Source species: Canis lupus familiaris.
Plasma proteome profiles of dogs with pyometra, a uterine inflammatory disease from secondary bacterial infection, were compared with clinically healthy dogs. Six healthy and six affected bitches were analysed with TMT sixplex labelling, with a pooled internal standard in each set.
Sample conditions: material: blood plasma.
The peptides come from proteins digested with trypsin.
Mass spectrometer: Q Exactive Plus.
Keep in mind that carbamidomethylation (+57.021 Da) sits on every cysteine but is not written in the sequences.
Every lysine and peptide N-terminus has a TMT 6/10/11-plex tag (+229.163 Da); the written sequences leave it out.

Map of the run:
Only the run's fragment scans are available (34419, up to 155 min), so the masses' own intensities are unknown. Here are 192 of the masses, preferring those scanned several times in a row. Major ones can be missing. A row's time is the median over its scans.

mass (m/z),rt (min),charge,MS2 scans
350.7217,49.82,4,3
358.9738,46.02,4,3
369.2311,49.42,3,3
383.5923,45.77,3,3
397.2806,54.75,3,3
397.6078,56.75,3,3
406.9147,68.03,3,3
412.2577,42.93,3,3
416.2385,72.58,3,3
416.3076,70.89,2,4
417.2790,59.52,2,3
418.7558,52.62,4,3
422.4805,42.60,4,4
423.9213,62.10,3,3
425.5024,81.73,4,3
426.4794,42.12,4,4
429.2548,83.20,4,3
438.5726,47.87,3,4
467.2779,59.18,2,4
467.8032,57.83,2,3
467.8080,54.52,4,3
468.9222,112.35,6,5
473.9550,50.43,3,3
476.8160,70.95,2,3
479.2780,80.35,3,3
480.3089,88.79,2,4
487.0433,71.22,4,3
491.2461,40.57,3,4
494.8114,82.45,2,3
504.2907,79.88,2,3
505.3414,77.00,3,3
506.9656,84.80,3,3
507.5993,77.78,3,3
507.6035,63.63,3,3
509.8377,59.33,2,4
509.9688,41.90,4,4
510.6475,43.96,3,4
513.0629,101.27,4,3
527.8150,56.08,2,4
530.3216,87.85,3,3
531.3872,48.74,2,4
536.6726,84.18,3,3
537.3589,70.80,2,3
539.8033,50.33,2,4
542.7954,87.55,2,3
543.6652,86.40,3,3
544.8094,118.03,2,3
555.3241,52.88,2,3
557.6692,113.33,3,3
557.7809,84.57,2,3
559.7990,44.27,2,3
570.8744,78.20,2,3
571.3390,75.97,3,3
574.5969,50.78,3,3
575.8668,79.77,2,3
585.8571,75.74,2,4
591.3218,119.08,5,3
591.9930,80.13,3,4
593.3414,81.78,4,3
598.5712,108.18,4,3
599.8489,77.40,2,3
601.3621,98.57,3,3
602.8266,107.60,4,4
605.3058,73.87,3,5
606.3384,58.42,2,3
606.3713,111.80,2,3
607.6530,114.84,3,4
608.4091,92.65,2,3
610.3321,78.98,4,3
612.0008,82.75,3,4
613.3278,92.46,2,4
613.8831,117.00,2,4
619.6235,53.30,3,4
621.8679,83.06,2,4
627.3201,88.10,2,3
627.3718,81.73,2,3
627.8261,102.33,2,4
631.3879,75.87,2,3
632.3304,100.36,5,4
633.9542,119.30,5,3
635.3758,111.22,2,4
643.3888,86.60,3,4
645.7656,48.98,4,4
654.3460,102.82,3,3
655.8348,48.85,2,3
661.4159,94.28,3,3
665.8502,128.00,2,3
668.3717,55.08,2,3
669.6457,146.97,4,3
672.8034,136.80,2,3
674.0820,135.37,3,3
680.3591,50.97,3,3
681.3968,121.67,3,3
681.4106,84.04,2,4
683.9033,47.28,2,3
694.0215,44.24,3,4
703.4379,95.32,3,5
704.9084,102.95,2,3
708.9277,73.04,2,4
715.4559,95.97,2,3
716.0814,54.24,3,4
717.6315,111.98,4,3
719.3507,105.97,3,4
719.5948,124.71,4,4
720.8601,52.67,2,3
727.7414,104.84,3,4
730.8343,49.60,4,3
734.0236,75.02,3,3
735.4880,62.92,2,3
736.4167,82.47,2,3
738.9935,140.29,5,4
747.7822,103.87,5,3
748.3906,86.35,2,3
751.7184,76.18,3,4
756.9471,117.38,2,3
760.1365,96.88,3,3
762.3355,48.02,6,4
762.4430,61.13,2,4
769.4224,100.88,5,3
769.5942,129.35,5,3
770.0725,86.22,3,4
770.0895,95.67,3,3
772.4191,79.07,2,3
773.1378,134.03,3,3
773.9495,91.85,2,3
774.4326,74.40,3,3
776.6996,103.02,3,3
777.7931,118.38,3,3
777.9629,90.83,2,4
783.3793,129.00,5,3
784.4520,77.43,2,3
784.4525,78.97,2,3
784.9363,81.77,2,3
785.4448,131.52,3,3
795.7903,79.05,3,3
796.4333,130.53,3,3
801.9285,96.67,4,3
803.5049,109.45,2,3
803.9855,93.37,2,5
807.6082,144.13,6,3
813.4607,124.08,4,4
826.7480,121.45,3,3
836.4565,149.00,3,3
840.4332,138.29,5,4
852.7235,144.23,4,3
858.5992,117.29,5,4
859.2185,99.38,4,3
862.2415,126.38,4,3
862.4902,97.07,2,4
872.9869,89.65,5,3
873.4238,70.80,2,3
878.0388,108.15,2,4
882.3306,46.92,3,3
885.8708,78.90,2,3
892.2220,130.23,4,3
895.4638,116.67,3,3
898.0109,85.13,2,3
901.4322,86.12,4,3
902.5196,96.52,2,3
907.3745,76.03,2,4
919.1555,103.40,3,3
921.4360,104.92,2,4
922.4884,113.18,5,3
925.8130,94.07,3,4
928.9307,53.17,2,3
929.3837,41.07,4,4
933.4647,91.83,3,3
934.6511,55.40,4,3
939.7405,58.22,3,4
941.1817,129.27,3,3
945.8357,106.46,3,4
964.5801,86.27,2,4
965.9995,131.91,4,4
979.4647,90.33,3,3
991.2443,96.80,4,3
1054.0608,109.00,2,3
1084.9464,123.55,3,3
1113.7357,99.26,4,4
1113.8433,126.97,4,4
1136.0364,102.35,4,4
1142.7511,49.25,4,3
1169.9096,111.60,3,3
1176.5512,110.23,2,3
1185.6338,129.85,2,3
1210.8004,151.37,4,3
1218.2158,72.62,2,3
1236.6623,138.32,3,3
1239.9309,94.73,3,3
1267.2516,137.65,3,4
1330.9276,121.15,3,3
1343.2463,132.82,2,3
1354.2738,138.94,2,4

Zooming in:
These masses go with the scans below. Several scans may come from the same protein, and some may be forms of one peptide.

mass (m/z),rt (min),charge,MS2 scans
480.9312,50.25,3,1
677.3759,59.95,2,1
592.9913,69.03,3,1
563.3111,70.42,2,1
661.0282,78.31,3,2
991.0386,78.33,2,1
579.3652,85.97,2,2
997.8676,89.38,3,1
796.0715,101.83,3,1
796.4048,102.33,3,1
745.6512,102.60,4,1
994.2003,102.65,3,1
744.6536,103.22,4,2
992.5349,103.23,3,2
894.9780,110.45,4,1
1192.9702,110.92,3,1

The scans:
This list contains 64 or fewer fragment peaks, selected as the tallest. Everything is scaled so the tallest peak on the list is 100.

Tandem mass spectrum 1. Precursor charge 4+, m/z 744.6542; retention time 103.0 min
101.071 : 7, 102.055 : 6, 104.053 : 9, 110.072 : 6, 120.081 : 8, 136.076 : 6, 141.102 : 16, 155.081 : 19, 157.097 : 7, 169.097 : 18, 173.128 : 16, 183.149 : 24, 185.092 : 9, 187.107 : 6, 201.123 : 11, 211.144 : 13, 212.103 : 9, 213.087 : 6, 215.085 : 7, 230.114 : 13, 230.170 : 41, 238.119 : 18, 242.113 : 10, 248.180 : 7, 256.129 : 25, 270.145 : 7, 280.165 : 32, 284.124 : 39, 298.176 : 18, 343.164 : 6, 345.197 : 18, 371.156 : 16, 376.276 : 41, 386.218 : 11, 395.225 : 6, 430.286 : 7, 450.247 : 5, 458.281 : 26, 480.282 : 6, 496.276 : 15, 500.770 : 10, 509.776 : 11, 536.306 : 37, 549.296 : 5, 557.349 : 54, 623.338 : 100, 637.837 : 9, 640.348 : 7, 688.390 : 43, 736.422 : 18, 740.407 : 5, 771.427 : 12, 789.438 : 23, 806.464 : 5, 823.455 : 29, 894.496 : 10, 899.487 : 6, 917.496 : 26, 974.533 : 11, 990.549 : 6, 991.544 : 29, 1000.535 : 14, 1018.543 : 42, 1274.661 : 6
Fragment assignments: 101.071: Imm-Q, 102.055: Imm-E, 104.053: Imm-M, 141.102: int. PA-CO, 155.081: int. PG, 157.097: int. SP-CO, 169.097: int. PA, 173.128: int. LS-CO, 183.149: int. PL-CO, 185.092: int. SP, 187.107: int. SV, 201.123: int. LS, 211.144: int. PL, 212.103: int. TQ-H2O, 230.114: int. TQ, 230.170: tag ion, 238.119: int. PAS-H2O, 242.113: int. SPG, 256.129: int. PAS, 280.165: int. PLS-H2O, 284.124: int. PGE, 298.176: int. PLS, 345.197: b1, 371.156: int. SPGE, 376.276: y1, 430.286: a2, 458.281: b2, 496.276: y7++, 536.306: y2, 557.349: b3, 623.338: y3, 637.837: y10++, 688.390: b4, 736.422: y4, 771.427: b5-H2O, 789.438: b5, 823.455: y5, 894.496: y6, 899.487: b6-H2O, 917.496: b6, 990.549: a7, 991.544: y7, 1000.535: b7-H2O, 1018.543: b7, 1274.661: y10
Best hit: DIVMTQTPLSLSVSPGEPASISCK (confidence 99%)

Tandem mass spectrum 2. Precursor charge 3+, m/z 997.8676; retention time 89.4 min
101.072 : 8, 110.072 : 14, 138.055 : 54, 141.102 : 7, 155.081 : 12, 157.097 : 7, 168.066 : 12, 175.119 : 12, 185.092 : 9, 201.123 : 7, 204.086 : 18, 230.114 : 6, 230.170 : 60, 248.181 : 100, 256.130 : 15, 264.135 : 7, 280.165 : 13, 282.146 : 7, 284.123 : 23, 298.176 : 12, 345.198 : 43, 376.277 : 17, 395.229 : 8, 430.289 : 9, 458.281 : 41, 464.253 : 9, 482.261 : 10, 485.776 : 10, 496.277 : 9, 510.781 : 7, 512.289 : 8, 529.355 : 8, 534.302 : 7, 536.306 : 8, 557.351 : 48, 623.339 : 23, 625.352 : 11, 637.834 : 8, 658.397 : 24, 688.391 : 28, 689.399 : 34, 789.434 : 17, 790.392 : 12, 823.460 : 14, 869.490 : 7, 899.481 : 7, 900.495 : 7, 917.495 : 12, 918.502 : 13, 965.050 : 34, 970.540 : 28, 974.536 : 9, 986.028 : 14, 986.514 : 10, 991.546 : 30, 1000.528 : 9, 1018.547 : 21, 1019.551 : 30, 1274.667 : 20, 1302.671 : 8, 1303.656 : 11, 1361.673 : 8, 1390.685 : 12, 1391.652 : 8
Relative to scan 1, the neutral mass is about 15.99 Da heavier. Recurring here: that scan's y1, y2, y3, y5, y7, y7++, y10 and y10++.
Fragment assignments: 101.072: Imm-Q, 230.170: tag ion, 256.130: int. PAS, 284.123: int. PGE, 345.198: b1, 376.277: y1, 430.289: a2, 458.281: b2, 496.277: y7++, 529.355: a3, 536.306: y2, 557.351: b3, 623.339: y3, 637.834: y10++, 688.391: b4, 789.434: b5, 823.460: y5, 899.481: b6-H2O, 917.495: b6, 918.502: b6 iso1, 991.546: y7, 1000.528: b7-H2O, 1018.547: b7, 1274.667: y10
Best hit: DIVMTQTP[Oxidation]LSLSVSPGEPASISCK (confidence 95%)

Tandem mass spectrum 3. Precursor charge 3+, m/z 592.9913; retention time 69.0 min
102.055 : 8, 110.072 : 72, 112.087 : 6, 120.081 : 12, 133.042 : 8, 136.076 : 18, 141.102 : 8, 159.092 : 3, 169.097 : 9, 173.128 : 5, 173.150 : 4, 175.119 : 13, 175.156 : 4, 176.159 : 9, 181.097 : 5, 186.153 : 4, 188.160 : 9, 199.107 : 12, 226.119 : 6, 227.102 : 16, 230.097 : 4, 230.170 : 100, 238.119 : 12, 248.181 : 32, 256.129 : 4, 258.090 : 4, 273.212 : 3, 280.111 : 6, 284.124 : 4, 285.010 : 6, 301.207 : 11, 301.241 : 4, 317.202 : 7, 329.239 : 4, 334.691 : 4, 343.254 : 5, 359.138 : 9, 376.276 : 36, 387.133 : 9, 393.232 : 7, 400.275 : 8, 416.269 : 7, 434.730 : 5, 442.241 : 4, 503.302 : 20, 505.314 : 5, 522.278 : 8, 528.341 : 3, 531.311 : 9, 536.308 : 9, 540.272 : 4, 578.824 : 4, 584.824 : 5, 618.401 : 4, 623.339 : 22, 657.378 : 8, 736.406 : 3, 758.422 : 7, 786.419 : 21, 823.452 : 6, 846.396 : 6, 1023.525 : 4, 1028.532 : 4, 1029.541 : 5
Relative to scan 1, the neutral mass is about 1198.64 Da lighter. Shared peaks include that scan's y1, y2, y3 and y5.
Fragment assignments: 102.055: Imm-E, 133.042: Imm-C(cam), 230.170: tag ion, 238.119: int. PAS-H2O, 256.129: int. PAS, 284.124: int. PGE, 317.202: b1, 376.276: y1, 416.269: b2, 503.302: b3, 536.308: y2, 623.339: y3, 657.378: b5, 758.422: a6, 786.419: b6, 823.452: y5, 1023.525: b9-H2O
Best hit: SVSPGEPASISCK (confidence 99%)

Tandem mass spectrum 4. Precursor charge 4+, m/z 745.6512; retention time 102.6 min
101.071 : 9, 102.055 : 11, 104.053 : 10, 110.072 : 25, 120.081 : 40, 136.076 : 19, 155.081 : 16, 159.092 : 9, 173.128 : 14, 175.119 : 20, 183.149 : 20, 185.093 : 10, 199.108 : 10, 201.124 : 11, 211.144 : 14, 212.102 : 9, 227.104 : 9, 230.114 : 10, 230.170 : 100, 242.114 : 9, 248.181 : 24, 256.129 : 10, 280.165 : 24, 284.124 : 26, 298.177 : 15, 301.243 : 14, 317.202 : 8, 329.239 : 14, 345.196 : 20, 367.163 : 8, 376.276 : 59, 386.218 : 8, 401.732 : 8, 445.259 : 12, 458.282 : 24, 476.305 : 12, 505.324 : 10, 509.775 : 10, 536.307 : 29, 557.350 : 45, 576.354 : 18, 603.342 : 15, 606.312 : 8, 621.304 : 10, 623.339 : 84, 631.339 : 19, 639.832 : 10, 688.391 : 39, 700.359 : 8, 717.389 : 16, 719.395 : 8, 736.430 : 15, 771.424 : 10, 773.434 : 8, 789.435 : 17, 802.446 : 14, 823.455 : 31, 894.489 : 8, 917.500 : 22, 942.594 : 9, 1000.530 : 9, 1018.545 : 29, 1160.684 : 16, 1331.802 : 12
Fragment assignments: 101.071: Imm-Q, 102.055: Imm-E, 104.053: Imm-M, 155.081: int. PG, 173.128: int. LS-CO, 183.149: int. PL-CO, 185.093: int. SP, 199.108: int. TP, 201.124: int. LS, 211.144: int. PL, 212.102: int. TQ-H2O, 230.114: int. TQ, 230.170: tag ion, 242.114: int. SPG, 280.165: int. PLS-H2O, 284.124: int. PGE, 298.177: int. PLS, 317.202: a1, 345.196: b1, 376.276: y1, 458.282: b2, 536.307: y2, 557.350: b3, 606.312: y3-NH3, 623.339: y3, 639.832: y10++, 688.391: b4, 719.395: y4-NH3, 736.430: y4, 771.424: b5-H2O, 789.435: b5, 823.455: y5, 894.489: y6, 917.500: b6, 1000.530: b7-H2O, 1018.545: b7
Best hit: DIVMTQTPLSLSVSPGETASISCK (confidence 99%)

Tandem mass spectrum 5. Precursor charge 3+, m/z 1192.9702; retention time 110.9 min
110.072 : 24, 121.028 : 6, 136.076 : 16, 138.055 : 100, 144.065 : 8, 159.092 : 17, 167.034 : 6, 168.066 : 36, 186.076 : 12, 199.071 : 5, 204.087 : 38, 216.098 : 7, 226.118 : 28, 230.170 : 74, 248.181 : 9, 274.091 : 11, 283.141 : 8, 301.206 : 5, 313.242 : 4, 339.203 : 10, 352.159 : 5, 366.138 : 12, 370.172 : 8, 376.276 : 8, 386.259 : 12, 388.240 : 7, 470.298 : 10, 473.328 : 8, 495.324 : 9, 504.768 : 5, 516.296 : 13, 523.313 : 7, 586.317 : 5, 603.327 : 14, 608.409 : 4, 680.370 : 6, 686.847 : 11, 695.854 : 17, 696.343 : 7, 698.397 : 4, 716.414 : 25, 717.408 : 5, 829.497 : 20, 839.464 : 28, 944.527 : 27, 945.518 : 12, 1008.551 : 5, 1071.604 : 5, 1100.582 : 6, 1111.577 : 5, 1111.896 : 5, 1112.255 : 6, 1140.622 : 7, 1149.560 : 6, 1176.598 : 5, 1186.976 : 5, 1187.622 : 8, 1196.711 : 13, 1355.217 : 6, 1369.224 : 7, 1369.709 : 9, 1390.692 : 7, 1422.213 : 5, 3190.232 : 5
Fragment assignments: 110.072: Imm-H, 136.076: Imm-Y, 159.092: Imm-W, 230.170: tag ion, 301.206: b1, 388.240: b2, 516.296: b3, 603.327: b4, 698.397: b5-H2O, 716.414: b5, 829.497: b6
Best hit: ASQSLLHSDGNTYLNWFRQKPGQSPQR with an M+3 precursor (confidence 55%)

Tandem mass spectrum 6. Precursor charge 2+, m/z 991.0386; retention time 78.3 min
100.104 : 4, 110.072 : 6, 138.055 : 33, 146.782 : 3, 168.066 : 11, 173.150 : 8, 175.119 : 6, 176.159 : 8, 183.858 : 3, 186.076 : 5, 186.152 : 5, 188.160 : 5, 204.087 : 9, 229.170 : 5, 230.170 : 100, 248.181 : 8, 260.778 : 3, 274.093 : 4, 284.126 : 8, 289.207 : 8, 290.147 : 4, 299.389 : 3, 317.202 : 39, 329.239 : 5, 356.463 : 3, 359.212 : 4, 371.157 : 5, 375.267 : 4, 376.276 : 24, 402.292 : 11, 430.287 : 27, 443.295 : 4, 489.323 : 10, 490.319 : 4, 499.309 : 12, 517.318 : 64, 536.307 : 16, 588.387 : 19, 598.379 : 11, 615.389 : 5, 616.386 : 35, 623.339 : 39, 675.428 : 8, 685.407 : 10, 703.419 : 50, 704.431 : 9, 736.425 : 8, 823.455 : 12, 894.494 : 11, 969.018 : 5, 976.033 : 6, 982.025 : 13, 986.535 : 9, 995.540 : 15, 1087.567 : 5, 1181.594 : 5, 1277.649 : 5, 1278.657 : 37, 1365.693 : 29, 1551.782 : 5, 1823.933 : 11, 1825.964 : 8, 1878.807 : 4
Compared with scan 4, this peptide measures about 998.51 Da lighter. The peaks in common include scan 4's y1, y2, y3, y4, y5 and y6.
Fragment assignments: 230.170: tag ion, 284.126: int. PGE, 289.207: a1, 317.202: b1, 371.157: int. SPGE, 376.276: y1, 402.292: a2, 430.287: b2, 489.323: a3, 499.309: b3-H2O, 517.318: b3, 536.307: y2, 598.379: b4-H2O, 616.386: b4, 623.339: y3, 675.428: a5, 685.407: b5-H2O, 703.419: b5, 736.425: y4, 823.455: y5, 894.494: y6, 982.025: precursor-H2O++, 986.535: b8, 995.540: y7, 1181.594: y9, 1278.657: y10, 1365.693: y11, 1551.782: y13
Best hit: SLSVSPGETASISCK (confidence 99%)

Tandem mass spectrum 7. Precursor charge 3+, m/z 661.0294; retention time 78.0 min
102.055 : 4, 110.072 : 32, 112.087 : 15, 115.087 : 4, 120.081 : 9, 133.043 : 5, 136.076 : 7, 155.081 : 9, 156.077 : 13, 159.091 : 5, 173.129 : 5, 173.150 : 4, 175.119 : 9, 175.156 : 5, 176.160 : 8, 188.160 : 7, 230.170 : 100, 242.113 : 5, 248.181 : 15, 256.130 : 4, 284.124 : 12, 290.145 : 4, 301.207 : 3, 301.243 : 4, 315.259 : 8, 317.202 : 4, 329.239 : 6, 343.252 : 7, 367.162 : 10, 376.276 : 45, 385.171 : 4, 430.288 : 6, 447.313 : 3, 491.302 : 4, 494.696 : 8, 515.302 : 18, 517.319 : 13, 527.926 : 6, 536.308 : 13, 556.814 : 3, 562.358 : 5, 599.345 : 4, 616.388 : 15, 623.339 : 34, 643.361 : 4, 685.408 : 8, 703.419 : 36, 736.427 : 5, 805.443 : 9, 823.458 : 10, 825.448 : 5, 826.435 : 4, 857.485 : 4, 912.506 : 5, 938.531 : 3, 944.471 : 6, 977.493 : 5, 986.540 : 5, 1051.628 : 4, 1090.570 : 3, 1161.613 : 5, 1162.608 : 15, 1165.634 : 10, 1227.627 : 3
The same neutral mass as scan 6, in a different charge state and at about the same time. The peaks in common include that scan's b4, b5, b8, y1, y2, y3, y4 and y5.
Fragment assignments: 102.055: Imm-E, 133.043: Imm-C(cam), 230.170: tag ion, 242.113: int. SPG, 284.124: int. PGE, 317.202: b1, 376.276: y1, 385.171: int. PGET, 430.288: b2, 517.319: b3, 536.308: y2, 616.388: b4, 623.339: y3, 685.408: b5-H2O, 703.419: b5, 736.427: y4, 805.443: y5-H2O, 823.458: y5, 857.485: b7, 986.540: b8, 1227.627: b11-H2O
Best hit: SLSVSPGETASISCK (confidence 99%)

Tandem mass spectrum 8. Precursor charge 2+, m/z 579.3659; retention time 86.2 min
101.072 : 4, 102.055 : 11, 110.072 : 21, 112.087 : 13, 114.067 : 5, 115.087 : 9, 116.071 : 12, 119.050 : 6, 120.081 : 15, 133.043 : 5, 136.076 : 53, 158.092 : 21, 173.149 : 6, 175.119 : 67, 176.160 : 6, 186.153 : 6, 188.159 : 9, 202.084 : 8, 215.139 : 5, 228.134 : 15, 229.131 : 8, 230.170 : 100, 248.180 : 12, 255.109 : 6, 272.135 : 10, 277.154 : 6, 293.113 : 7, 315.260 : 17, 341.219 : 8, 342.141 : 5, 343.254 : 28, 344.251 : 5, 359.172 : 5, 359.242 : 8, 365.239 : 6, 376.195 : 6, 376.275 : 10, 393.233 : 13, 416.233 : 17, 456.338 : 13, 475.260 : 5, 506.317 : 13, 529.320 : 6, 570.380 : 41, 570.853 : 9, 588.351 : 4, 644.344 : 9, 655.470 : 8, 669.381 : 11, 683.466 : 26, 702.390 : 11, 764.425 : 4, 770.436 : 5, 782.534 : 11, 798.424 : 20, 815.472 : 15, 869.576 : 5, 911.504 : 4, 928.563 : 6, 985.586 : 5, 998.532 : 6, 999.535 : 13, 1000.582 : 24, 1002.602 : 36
Fragment assignments: 112.087: Imm-R-NH3, 158.092: y1-NH3, 175.119: y1, 229.131: y4-H2O++, 230.170: tag ion, 272.135: y2-NH3, 315.260: a1, 341.219: int. INL, 343.254: b1, 359.172: y3-NH3, 376.195: y3, 456.338: b2, 475.260: y4, 570.380: b3, 570.853: precursor-NH3++, 588.351: y5, 655.470: a4, 683.466: b4, 702.390: y6, 782.534: b5, 815.472: y7
Best hit: LINLVSNR (confidence 99%)

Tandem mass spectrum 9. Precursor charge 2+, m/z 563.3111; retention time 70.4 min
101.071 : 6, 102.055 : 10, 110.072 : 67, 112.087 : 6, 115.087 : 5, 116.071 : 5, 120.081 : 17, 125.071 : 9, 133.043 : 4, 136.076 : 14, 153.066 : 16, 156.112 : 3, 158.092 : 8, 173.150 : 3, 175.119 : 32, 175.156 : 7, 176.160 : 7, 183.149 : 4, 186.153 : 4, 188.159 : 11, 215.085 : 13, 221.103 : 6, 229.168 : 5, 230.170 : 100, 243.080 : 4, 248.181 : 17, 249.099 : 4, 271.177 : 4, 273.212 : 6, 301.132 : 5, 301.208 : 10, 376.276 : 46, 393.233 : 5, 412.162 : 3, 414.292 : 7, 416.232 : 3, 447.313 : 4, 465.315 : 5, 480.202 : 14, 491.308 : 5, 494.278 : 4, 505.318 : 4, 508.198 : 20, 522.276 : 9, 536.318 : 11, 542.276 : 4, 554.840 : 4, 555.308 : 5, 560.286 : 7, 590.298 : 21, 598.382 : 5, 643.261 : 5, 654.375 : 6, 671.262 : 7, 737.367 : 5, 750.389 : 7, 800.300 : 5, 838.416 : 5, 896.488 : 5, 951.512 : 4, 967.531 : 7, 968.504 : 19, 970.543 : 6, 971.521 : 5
Fragment assignments: 112.087: Imm-R-NH3, 120.081: Imm-F, 158.092: y1-NH3, 175.119: y1, 230.170: tag ion, 271.177: y2-NH3, 536.318: y4, 590.298: b4, 737.367: b5, 838.416: b6
Best hit: SGTDFTLR (confidence 98%)

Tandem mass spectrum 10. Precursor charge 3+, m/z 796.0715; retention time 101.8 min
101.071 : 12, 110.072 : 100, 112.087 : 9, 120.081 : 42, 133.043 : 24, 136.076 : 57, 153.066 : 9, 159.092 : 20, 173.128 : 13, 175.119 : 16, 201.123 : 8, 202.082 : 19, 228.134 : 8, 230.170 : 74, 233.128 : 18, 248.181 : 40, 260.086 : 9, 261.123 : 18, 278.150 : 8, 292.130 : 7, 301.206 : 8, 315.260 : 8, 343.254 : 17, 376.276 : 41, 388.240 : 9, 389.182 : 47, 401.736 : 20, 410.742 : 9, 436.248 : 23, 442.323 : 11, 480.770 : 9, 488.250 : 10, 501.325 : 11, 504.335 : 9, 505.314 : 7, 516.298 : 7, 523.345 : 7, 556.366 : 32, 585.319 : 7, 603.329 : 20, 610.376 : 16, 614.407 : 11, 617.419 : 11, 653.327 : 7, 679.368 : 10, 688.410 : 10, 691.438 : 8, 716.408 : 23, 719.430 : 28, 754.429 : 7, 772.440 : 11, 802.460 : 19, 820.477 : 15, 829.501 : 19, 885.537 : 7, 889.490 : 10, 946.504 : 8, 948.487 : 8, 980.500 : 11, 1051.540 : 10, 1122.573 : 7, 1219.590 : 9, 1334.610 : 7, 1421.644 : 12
Fragment assignments: 101.071: Imm-Q, 110.072: Imm-H, 112.087: Imm-R-NH3, 120.081: Imm-F, 136.076: Imm-Y, 159.092: Imm-W, 175.119: y1, 230.170: tag ion, 301.206: b1, 388.240: b2, 516.298: b3, 585.319: b4-H2O, 603.329: b4, 716.408: b5, 829.501: b6, 1219.590: y9
Best hit: ASQSLLHSNGNTYLYWFR (confidence 60%)

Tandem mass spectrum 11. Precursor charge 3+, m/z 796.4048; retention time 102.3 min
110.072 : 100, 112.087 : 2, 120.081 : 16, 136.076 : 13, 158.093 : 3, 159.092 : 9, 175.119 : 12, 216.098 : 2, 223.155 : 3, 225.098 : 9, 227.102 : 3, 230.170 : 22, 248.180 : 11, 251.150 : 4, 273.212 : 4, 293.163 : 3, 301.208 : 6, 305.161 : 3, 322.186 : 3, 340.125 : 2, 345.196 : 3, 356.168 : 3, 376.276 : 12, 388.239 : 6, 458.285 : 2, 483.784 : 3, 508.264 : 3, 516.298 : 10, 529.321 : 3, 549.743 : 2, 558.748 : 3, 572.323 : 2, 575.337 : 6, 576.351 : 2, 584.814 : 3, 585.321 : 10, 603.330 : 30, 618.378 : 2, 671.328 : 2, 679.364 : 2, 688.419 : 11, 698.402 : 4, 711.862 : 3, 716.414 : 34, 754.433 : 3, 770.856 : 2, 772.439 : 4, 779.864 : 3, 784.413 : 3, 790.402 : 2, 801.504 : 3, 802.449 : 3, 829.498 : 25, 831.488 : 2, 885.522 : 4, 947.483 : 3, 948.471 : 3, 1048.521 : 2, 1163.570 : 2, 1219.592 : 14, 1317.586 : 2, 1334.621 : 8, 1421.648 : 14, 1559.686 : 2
Fragment assignments: 110.072: Imm-H, 112.087: Imm-R-NH3, 120.081: Imm-F, 136.076: Imm-Y, 158.093: y1-NH3, 159.092: Imm-W, 175.119: y1, 216.098: int. SQ, 223.155: int. LH-CO, 225.098: int. HS, 230.170: tag ion, 251.150: int. LH, 273.212: a1, 301.208: b1, 305.161: y2-NH3, 322.186: y2, 340.125: int. HSN[Deamidated], 388.239: b2, 483.784: b7++, 508.264: y3, 516.298: b3, 575.337: a4, 584.814: b9++, 585.321: b4-H2O, 603.330: b4, 671.328: y4, 688.419: a5, 698.402: b5-H2O, 711.862: b12-H2O++, 716.414: b5, 770.856: y12-H2O++, 779.864: y12++, 784.413: y5, 790.402: precursor-H2O+++, 801.504: a6, 829.498: b6, 947.483: y6, 1048.521: y7, 1219.592: y9, 1317.586: y10-NH3, 1334.621: y10, 1421.648: y11
Best hit: ASQSLLHSN[Deamidated]GNTYLYWFR (confidence 99%)

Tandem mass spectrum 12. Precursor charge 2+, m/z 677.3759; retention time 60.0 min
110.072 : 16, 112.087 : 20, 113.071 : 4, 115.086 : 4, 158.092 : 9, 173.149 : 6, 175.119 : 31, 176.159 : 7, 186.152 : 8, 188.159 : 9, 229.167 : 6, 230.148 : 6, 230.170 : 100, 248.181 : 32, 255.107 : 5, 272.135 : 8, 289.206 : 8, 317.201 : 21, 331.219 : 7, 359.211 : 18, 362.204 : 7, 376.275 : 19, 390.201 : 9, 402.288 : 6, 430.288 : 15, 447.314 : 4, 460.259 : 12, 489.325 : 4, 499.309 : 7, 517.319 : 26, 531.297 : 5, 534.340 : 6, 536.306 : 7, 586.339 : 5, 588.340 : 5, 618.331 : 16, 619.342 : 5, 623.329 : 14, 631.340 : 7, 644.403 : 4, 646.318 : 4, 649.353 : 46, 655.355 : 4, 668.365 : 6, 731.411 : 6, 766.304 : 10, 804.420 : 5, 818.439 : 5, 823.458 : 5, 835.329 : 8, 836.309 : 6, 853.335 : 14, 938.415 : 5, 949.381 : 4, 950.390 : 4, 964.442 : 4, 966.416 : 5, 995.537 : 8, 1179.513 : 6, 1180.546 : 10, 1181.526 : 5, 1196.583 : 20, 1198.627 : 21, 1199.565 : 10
Against scan 6, this peptide measures about 627.33 Da lighter. Recurring here: that scan's y1, y2, y3, y5 and y7. Shifted by that mass: scan 6's b8 to 359.211 (b1 here).
Fragment assignments: 230.170: tag ion, 331.219: a1, 359.211: b1, 376.275: y1, 460.259: b2, 531.297: b3, 536.306: y2, 618.331: b4, 623.329: y3, 668.365: precursor-H2O++, 731.411: b5, 818.439: b6, 823.458: y5, 995.537: y7
Best hit: ETASISCK (confidence 99%)

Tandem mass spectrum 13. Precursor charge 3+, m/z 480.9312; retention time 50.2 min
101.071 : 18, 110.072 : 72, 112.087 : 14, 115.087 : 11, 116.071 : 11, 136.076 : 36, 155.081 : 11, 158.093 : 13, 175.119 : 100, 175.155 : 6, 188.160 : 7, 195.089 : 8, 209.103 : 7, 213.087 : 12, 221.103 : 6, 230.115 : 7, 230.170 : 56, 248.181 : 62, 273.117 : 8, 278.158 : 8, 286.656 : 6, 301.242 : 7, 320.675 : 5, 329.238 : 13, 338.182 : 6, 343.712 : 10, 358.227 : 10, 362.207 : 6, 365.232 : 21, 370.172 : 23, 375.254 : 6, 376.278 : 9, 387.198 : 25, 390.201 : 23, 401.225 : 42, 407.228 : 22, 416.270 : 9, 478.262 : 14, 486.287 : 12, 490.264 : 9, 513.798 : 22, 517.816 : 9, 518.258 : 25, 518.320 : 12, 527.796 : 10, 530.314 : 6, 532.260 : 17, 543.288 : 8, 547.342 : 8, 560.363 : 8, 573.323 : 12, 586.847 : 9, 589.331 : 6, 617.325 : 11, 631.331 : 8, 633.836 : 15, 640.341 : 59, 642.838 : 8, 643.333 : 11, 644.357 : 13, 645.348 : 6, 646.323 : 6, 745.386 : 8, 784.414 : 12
Fragment assignments: 112.087: Imm-R-NH3, 158.093: y1-NH3, 175.119: y1, 230.170: tag ion, 273.117: y2-NH3, 301.242: a1, 320.675: y6++, 329.238: b1, 343.712: b4++, 370.172: y3-NH3, 387.198: y3, 401.225: b5++, 416.270: b2, 478.262: b7++, 527.796: b8++, 530.314: b3, 543.288: y5, 633.836: b10++, 640.341: y6, 784.414: b5-NH3
Best hit: VSNRDPGVPDR (confidence 99%)

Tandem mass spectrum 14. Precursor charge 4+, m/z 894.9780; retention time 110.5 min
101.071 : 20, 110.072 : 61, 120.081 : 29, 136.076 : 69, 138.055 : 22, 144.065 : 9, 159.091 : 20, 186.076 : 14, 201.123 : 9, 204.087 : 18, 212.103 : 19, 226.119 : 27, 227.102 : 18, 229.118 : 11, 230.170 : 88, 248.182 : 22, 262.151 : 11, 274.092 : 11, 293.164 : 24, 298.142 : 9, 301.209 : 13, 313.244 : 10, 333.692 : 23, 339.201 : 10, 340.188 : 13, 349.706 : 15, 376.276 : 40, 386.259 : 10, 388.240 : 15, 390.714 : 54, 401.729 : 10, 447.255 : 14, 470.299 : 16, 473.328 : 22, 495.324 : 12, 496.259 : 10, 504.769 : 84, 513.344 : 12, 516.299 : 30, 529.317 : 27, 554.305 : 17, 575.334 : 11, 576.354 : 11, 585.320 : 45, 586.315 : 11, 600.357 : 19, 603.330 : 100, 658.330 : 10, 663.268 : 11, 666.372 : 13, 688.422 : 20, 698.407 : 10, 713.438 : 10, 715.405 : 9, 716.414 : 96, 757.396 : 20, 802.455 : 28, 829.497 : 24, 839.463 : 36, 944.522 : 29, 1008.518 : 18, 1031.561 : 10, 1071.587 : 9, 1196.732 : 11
Fragment assignments: 101.071: Imm-Q, 110.072: Imm-H, 120.081: Imm-F, 136.076: Imm-Y, 159.091: Imm-W, 230.170: tag ion, 301.209: b1, 388.240: b2, 516.299: b3, 575.334: a4, 585.320: b4-H2O, 603.330: b4, 688.422: a5, 698.407: b5-H2O, 716.414: b5, 829.497: b6
Best hit: ASQSLLHSDGNTYLNWFRQKPGQSPQR with an M+3 precursor (confidence 55%)

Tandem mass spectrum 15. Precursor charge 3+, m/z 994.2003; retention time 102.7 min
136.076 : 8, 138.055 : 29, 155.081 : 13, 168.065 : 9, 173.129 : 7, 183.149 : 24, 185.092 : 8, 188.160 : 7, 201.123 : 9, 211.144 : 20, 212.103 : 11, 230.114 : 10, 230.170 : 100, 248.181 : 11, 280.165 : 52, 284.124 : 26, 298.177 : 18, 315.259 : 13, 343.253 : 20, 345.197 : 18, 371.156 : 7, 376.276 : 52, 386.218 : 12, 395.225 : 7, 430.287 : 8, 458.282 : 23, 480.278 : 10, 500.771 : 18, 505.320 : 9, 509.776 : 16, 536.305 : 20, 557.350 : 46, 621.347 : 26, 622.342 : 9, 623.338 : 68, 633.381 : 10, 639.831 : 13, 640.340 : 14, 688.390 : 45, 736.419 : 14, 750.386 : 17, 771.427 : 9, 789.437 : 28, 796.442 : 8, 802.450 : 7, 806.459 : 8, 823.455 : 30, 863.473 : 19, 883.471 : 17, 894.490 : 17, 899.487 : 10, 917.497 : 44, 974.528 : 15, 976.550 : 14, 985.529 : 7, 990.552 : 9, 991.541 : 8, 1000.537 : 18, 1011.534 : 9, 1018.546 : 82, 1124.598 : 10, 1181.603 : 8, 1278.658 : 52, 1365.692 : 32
Fragment assignments: 155.081: int. PG, 173.129: int. LS-CO, 183.149: int. PL-CO, 185.092: int. SP, 201.123: int. LS, 211.144: int. PL, 212.103: int. TQ-H2O, 230.114: int. TQ, 230.170: tag ion, 280.165: int. PLS-H2O, 284.124: int. PGE, 298.177: int. PLS, 345.197: b1, 371.156: int. SPGE, 376.276: y1, 430.287: a2, 458.282: b2, 536.305: y2, 557.350: b3, 623.338: y3, 639.831: y10++, 688.390: b4, 736.419: y4, 771.427: b5-H2O, 789.437: b5, 823.455: y5, 894.490: y6, 899.487: b6-H2O, 917.497: b6, 990.552: a7, 1000.537: b7-H2O, 1018.546: b7, 1181.603: y9, 1278.658: y10, 1365.692: y11
Best hit: DIVMTQTPLSLSVSPGETASISCK with an M+1 precursor (confidence 99%)

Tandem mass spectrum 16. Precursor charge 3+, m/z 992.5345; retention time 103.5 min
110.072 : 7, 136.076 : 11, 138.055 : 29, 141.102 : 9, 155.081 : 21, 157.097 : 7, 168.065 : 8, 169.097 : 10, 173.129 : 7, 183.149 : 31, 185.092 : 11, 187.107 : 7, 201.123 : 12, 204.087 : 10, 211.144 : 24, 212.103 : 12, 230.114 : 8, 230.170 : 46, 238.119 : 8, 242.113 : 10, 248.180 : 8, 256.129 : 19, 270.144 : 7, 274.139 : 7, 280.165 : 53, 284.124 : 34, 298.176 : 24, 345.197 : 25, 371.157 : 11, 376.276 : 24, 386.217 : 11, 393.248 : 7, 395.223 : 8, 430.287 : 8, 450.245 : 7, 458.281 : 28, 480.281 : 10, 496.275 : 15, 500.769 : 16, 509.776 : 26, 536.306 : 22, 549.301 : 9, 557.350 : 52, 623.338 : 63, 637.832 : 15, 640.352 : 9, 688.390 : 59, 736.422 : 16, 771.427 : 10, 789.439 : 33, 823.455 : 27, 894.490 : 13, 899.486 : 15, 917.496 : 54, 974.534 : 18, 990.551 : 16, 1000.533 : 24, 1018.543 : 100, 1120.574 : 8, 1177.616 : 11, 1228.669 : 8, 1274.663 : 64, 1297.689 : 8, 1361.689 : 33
The same neutral mass as scan 1, in a different charge state. Recurring here: that scan's y2, y3, y4, y5, y6, y7++, y10 and y10++.
Fragment assignments: 141.102: int. PA-CO, 155.081: int. PG, 157.097: int. SP-CO, 169.097: int. PA, 173.129: int. LS-CO, 183.149: int. PL-CO, 185.092: int. SP, 187.107: int. SV, 201.123: int. LS, 211.144: int. PL, 212.103: int. TQ-H2O, 230.114: int. TQ, 230.170: tag ion, 238.119: int. PAS-H2O, 242.113: int. SPG, 256.129: int. PAS, 274.139: int. SVS, 280.165: int. PLS-H2O, 284.124: int. PGE, 298.176: int. PLS, 345.197: b1, 371.157: int. SPGE, 376.276: y1, 430.287: a2, 458.281: b2, 496.275: y7++, 536.306: y2, 557.350: b3, 623.338: y3, 637.832: y10++, 688.390: b4, 736.422: y4, 771.427: b5-H2O, 789.439: b5, 823.455: y5, 894.490: y6, 899.486: b6-H2O, 917.496: b6, 990.551: a7, 1000.533: b7-H2O, 1018.543: b7, 1177.616: y9, 1274.663: y10, 1361.689: y11
Best hit: DIVMTQTPLSLSVSPGEPASISCK (confidence 99%)

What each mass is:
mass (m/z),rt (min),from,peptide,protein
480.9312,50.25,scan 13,VSNRDPGVPDR,Ig-like domain-containing protein (A0A8C0SM52)
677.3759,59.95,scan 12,ETASISCK,Ig-like domain-containing protein (A0A8C0SM52)
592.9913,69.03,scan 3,SVSPGEPASISCK,a variant or close relative of Ig-like domain-containing protein (A0A8C0SM52)
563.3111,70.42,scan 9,SGTDFTLR,Ig-like domain-containing protein (A0A8C0SM52)
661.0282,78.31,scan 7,SLSVSPGETASISCK,Ig-like domain-containing protein (A0A8C0SM52)
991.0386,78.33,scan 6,SLSVSPGETASISCK,Ig-like domain-containing protein (A0A8C0SM52)
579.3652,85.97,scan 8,LINLVSNR,Ig-like domain-containing protein (A0A8C0SM52)
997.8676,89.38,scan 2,DIVMTQTP[Oxidation]LSLSVSPGEPASISCK,a variant or close relative of Ig-like domain-containing protein (A0A8C0SM52)
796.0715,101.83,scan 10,ASQSLLHSNGNTYLYWFR (uncertain),"a variant or close relative of Ig-like domain-containing protein (A0A8C0SM52), if the peptide is right"
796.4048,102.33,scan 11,ASQSLLHSN[Deamidated]GNTYLYWFR,a variant or close relative of Ig-like domain-containing protein (A0A8C0SM52)
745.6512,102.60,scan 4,DIVMTQTPLSLSVSPGETASISCK,Ig-like domain-containing protein (A0A8C0SM52)
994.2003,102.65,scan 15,DIVMTQTPLSLSVSPGETASISCK with an M+1 precursor,Ig-like domain-containing protein (A0A8C0SM52)
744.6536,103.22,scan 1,DIVMTQTPLSLSVSPGEPASISCK,a variant or close relative of Ig-like domain-containing protein (A0A8C0SM52)
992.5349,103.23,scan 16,DIVMTQTPLSLSVSPGEPASISCK,a variant or close relative of Ig-like domain-containing protein (A0A8C0SM52)
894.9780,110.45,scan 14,ASQSLLHSDGNTYLNWFRQKPGQSPQR with an M+3 precursor (uncertain),"a variant or close relative of Ig-like domain-containing protein (A0A8C0SM52), if the peptide is right"
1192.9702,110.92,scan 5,ASQSLLHSDGNTYLNWFRQKPGQSPQR with an M+3 precursor (uncertain),"a variant or close relative of Ig-like domain-containing protein (A0A8C0SM52), if the peptide is right"

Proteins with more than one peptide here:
- Scans 1, 2, 3, 4, 6, 7, 8, 9, 11, 12, 13, 15 and 16: 9 peptides of Ig-like domain-containing protein (A0A8C0SM52) or of its close relatives. Scans 5, 10 and 14 may belong here too.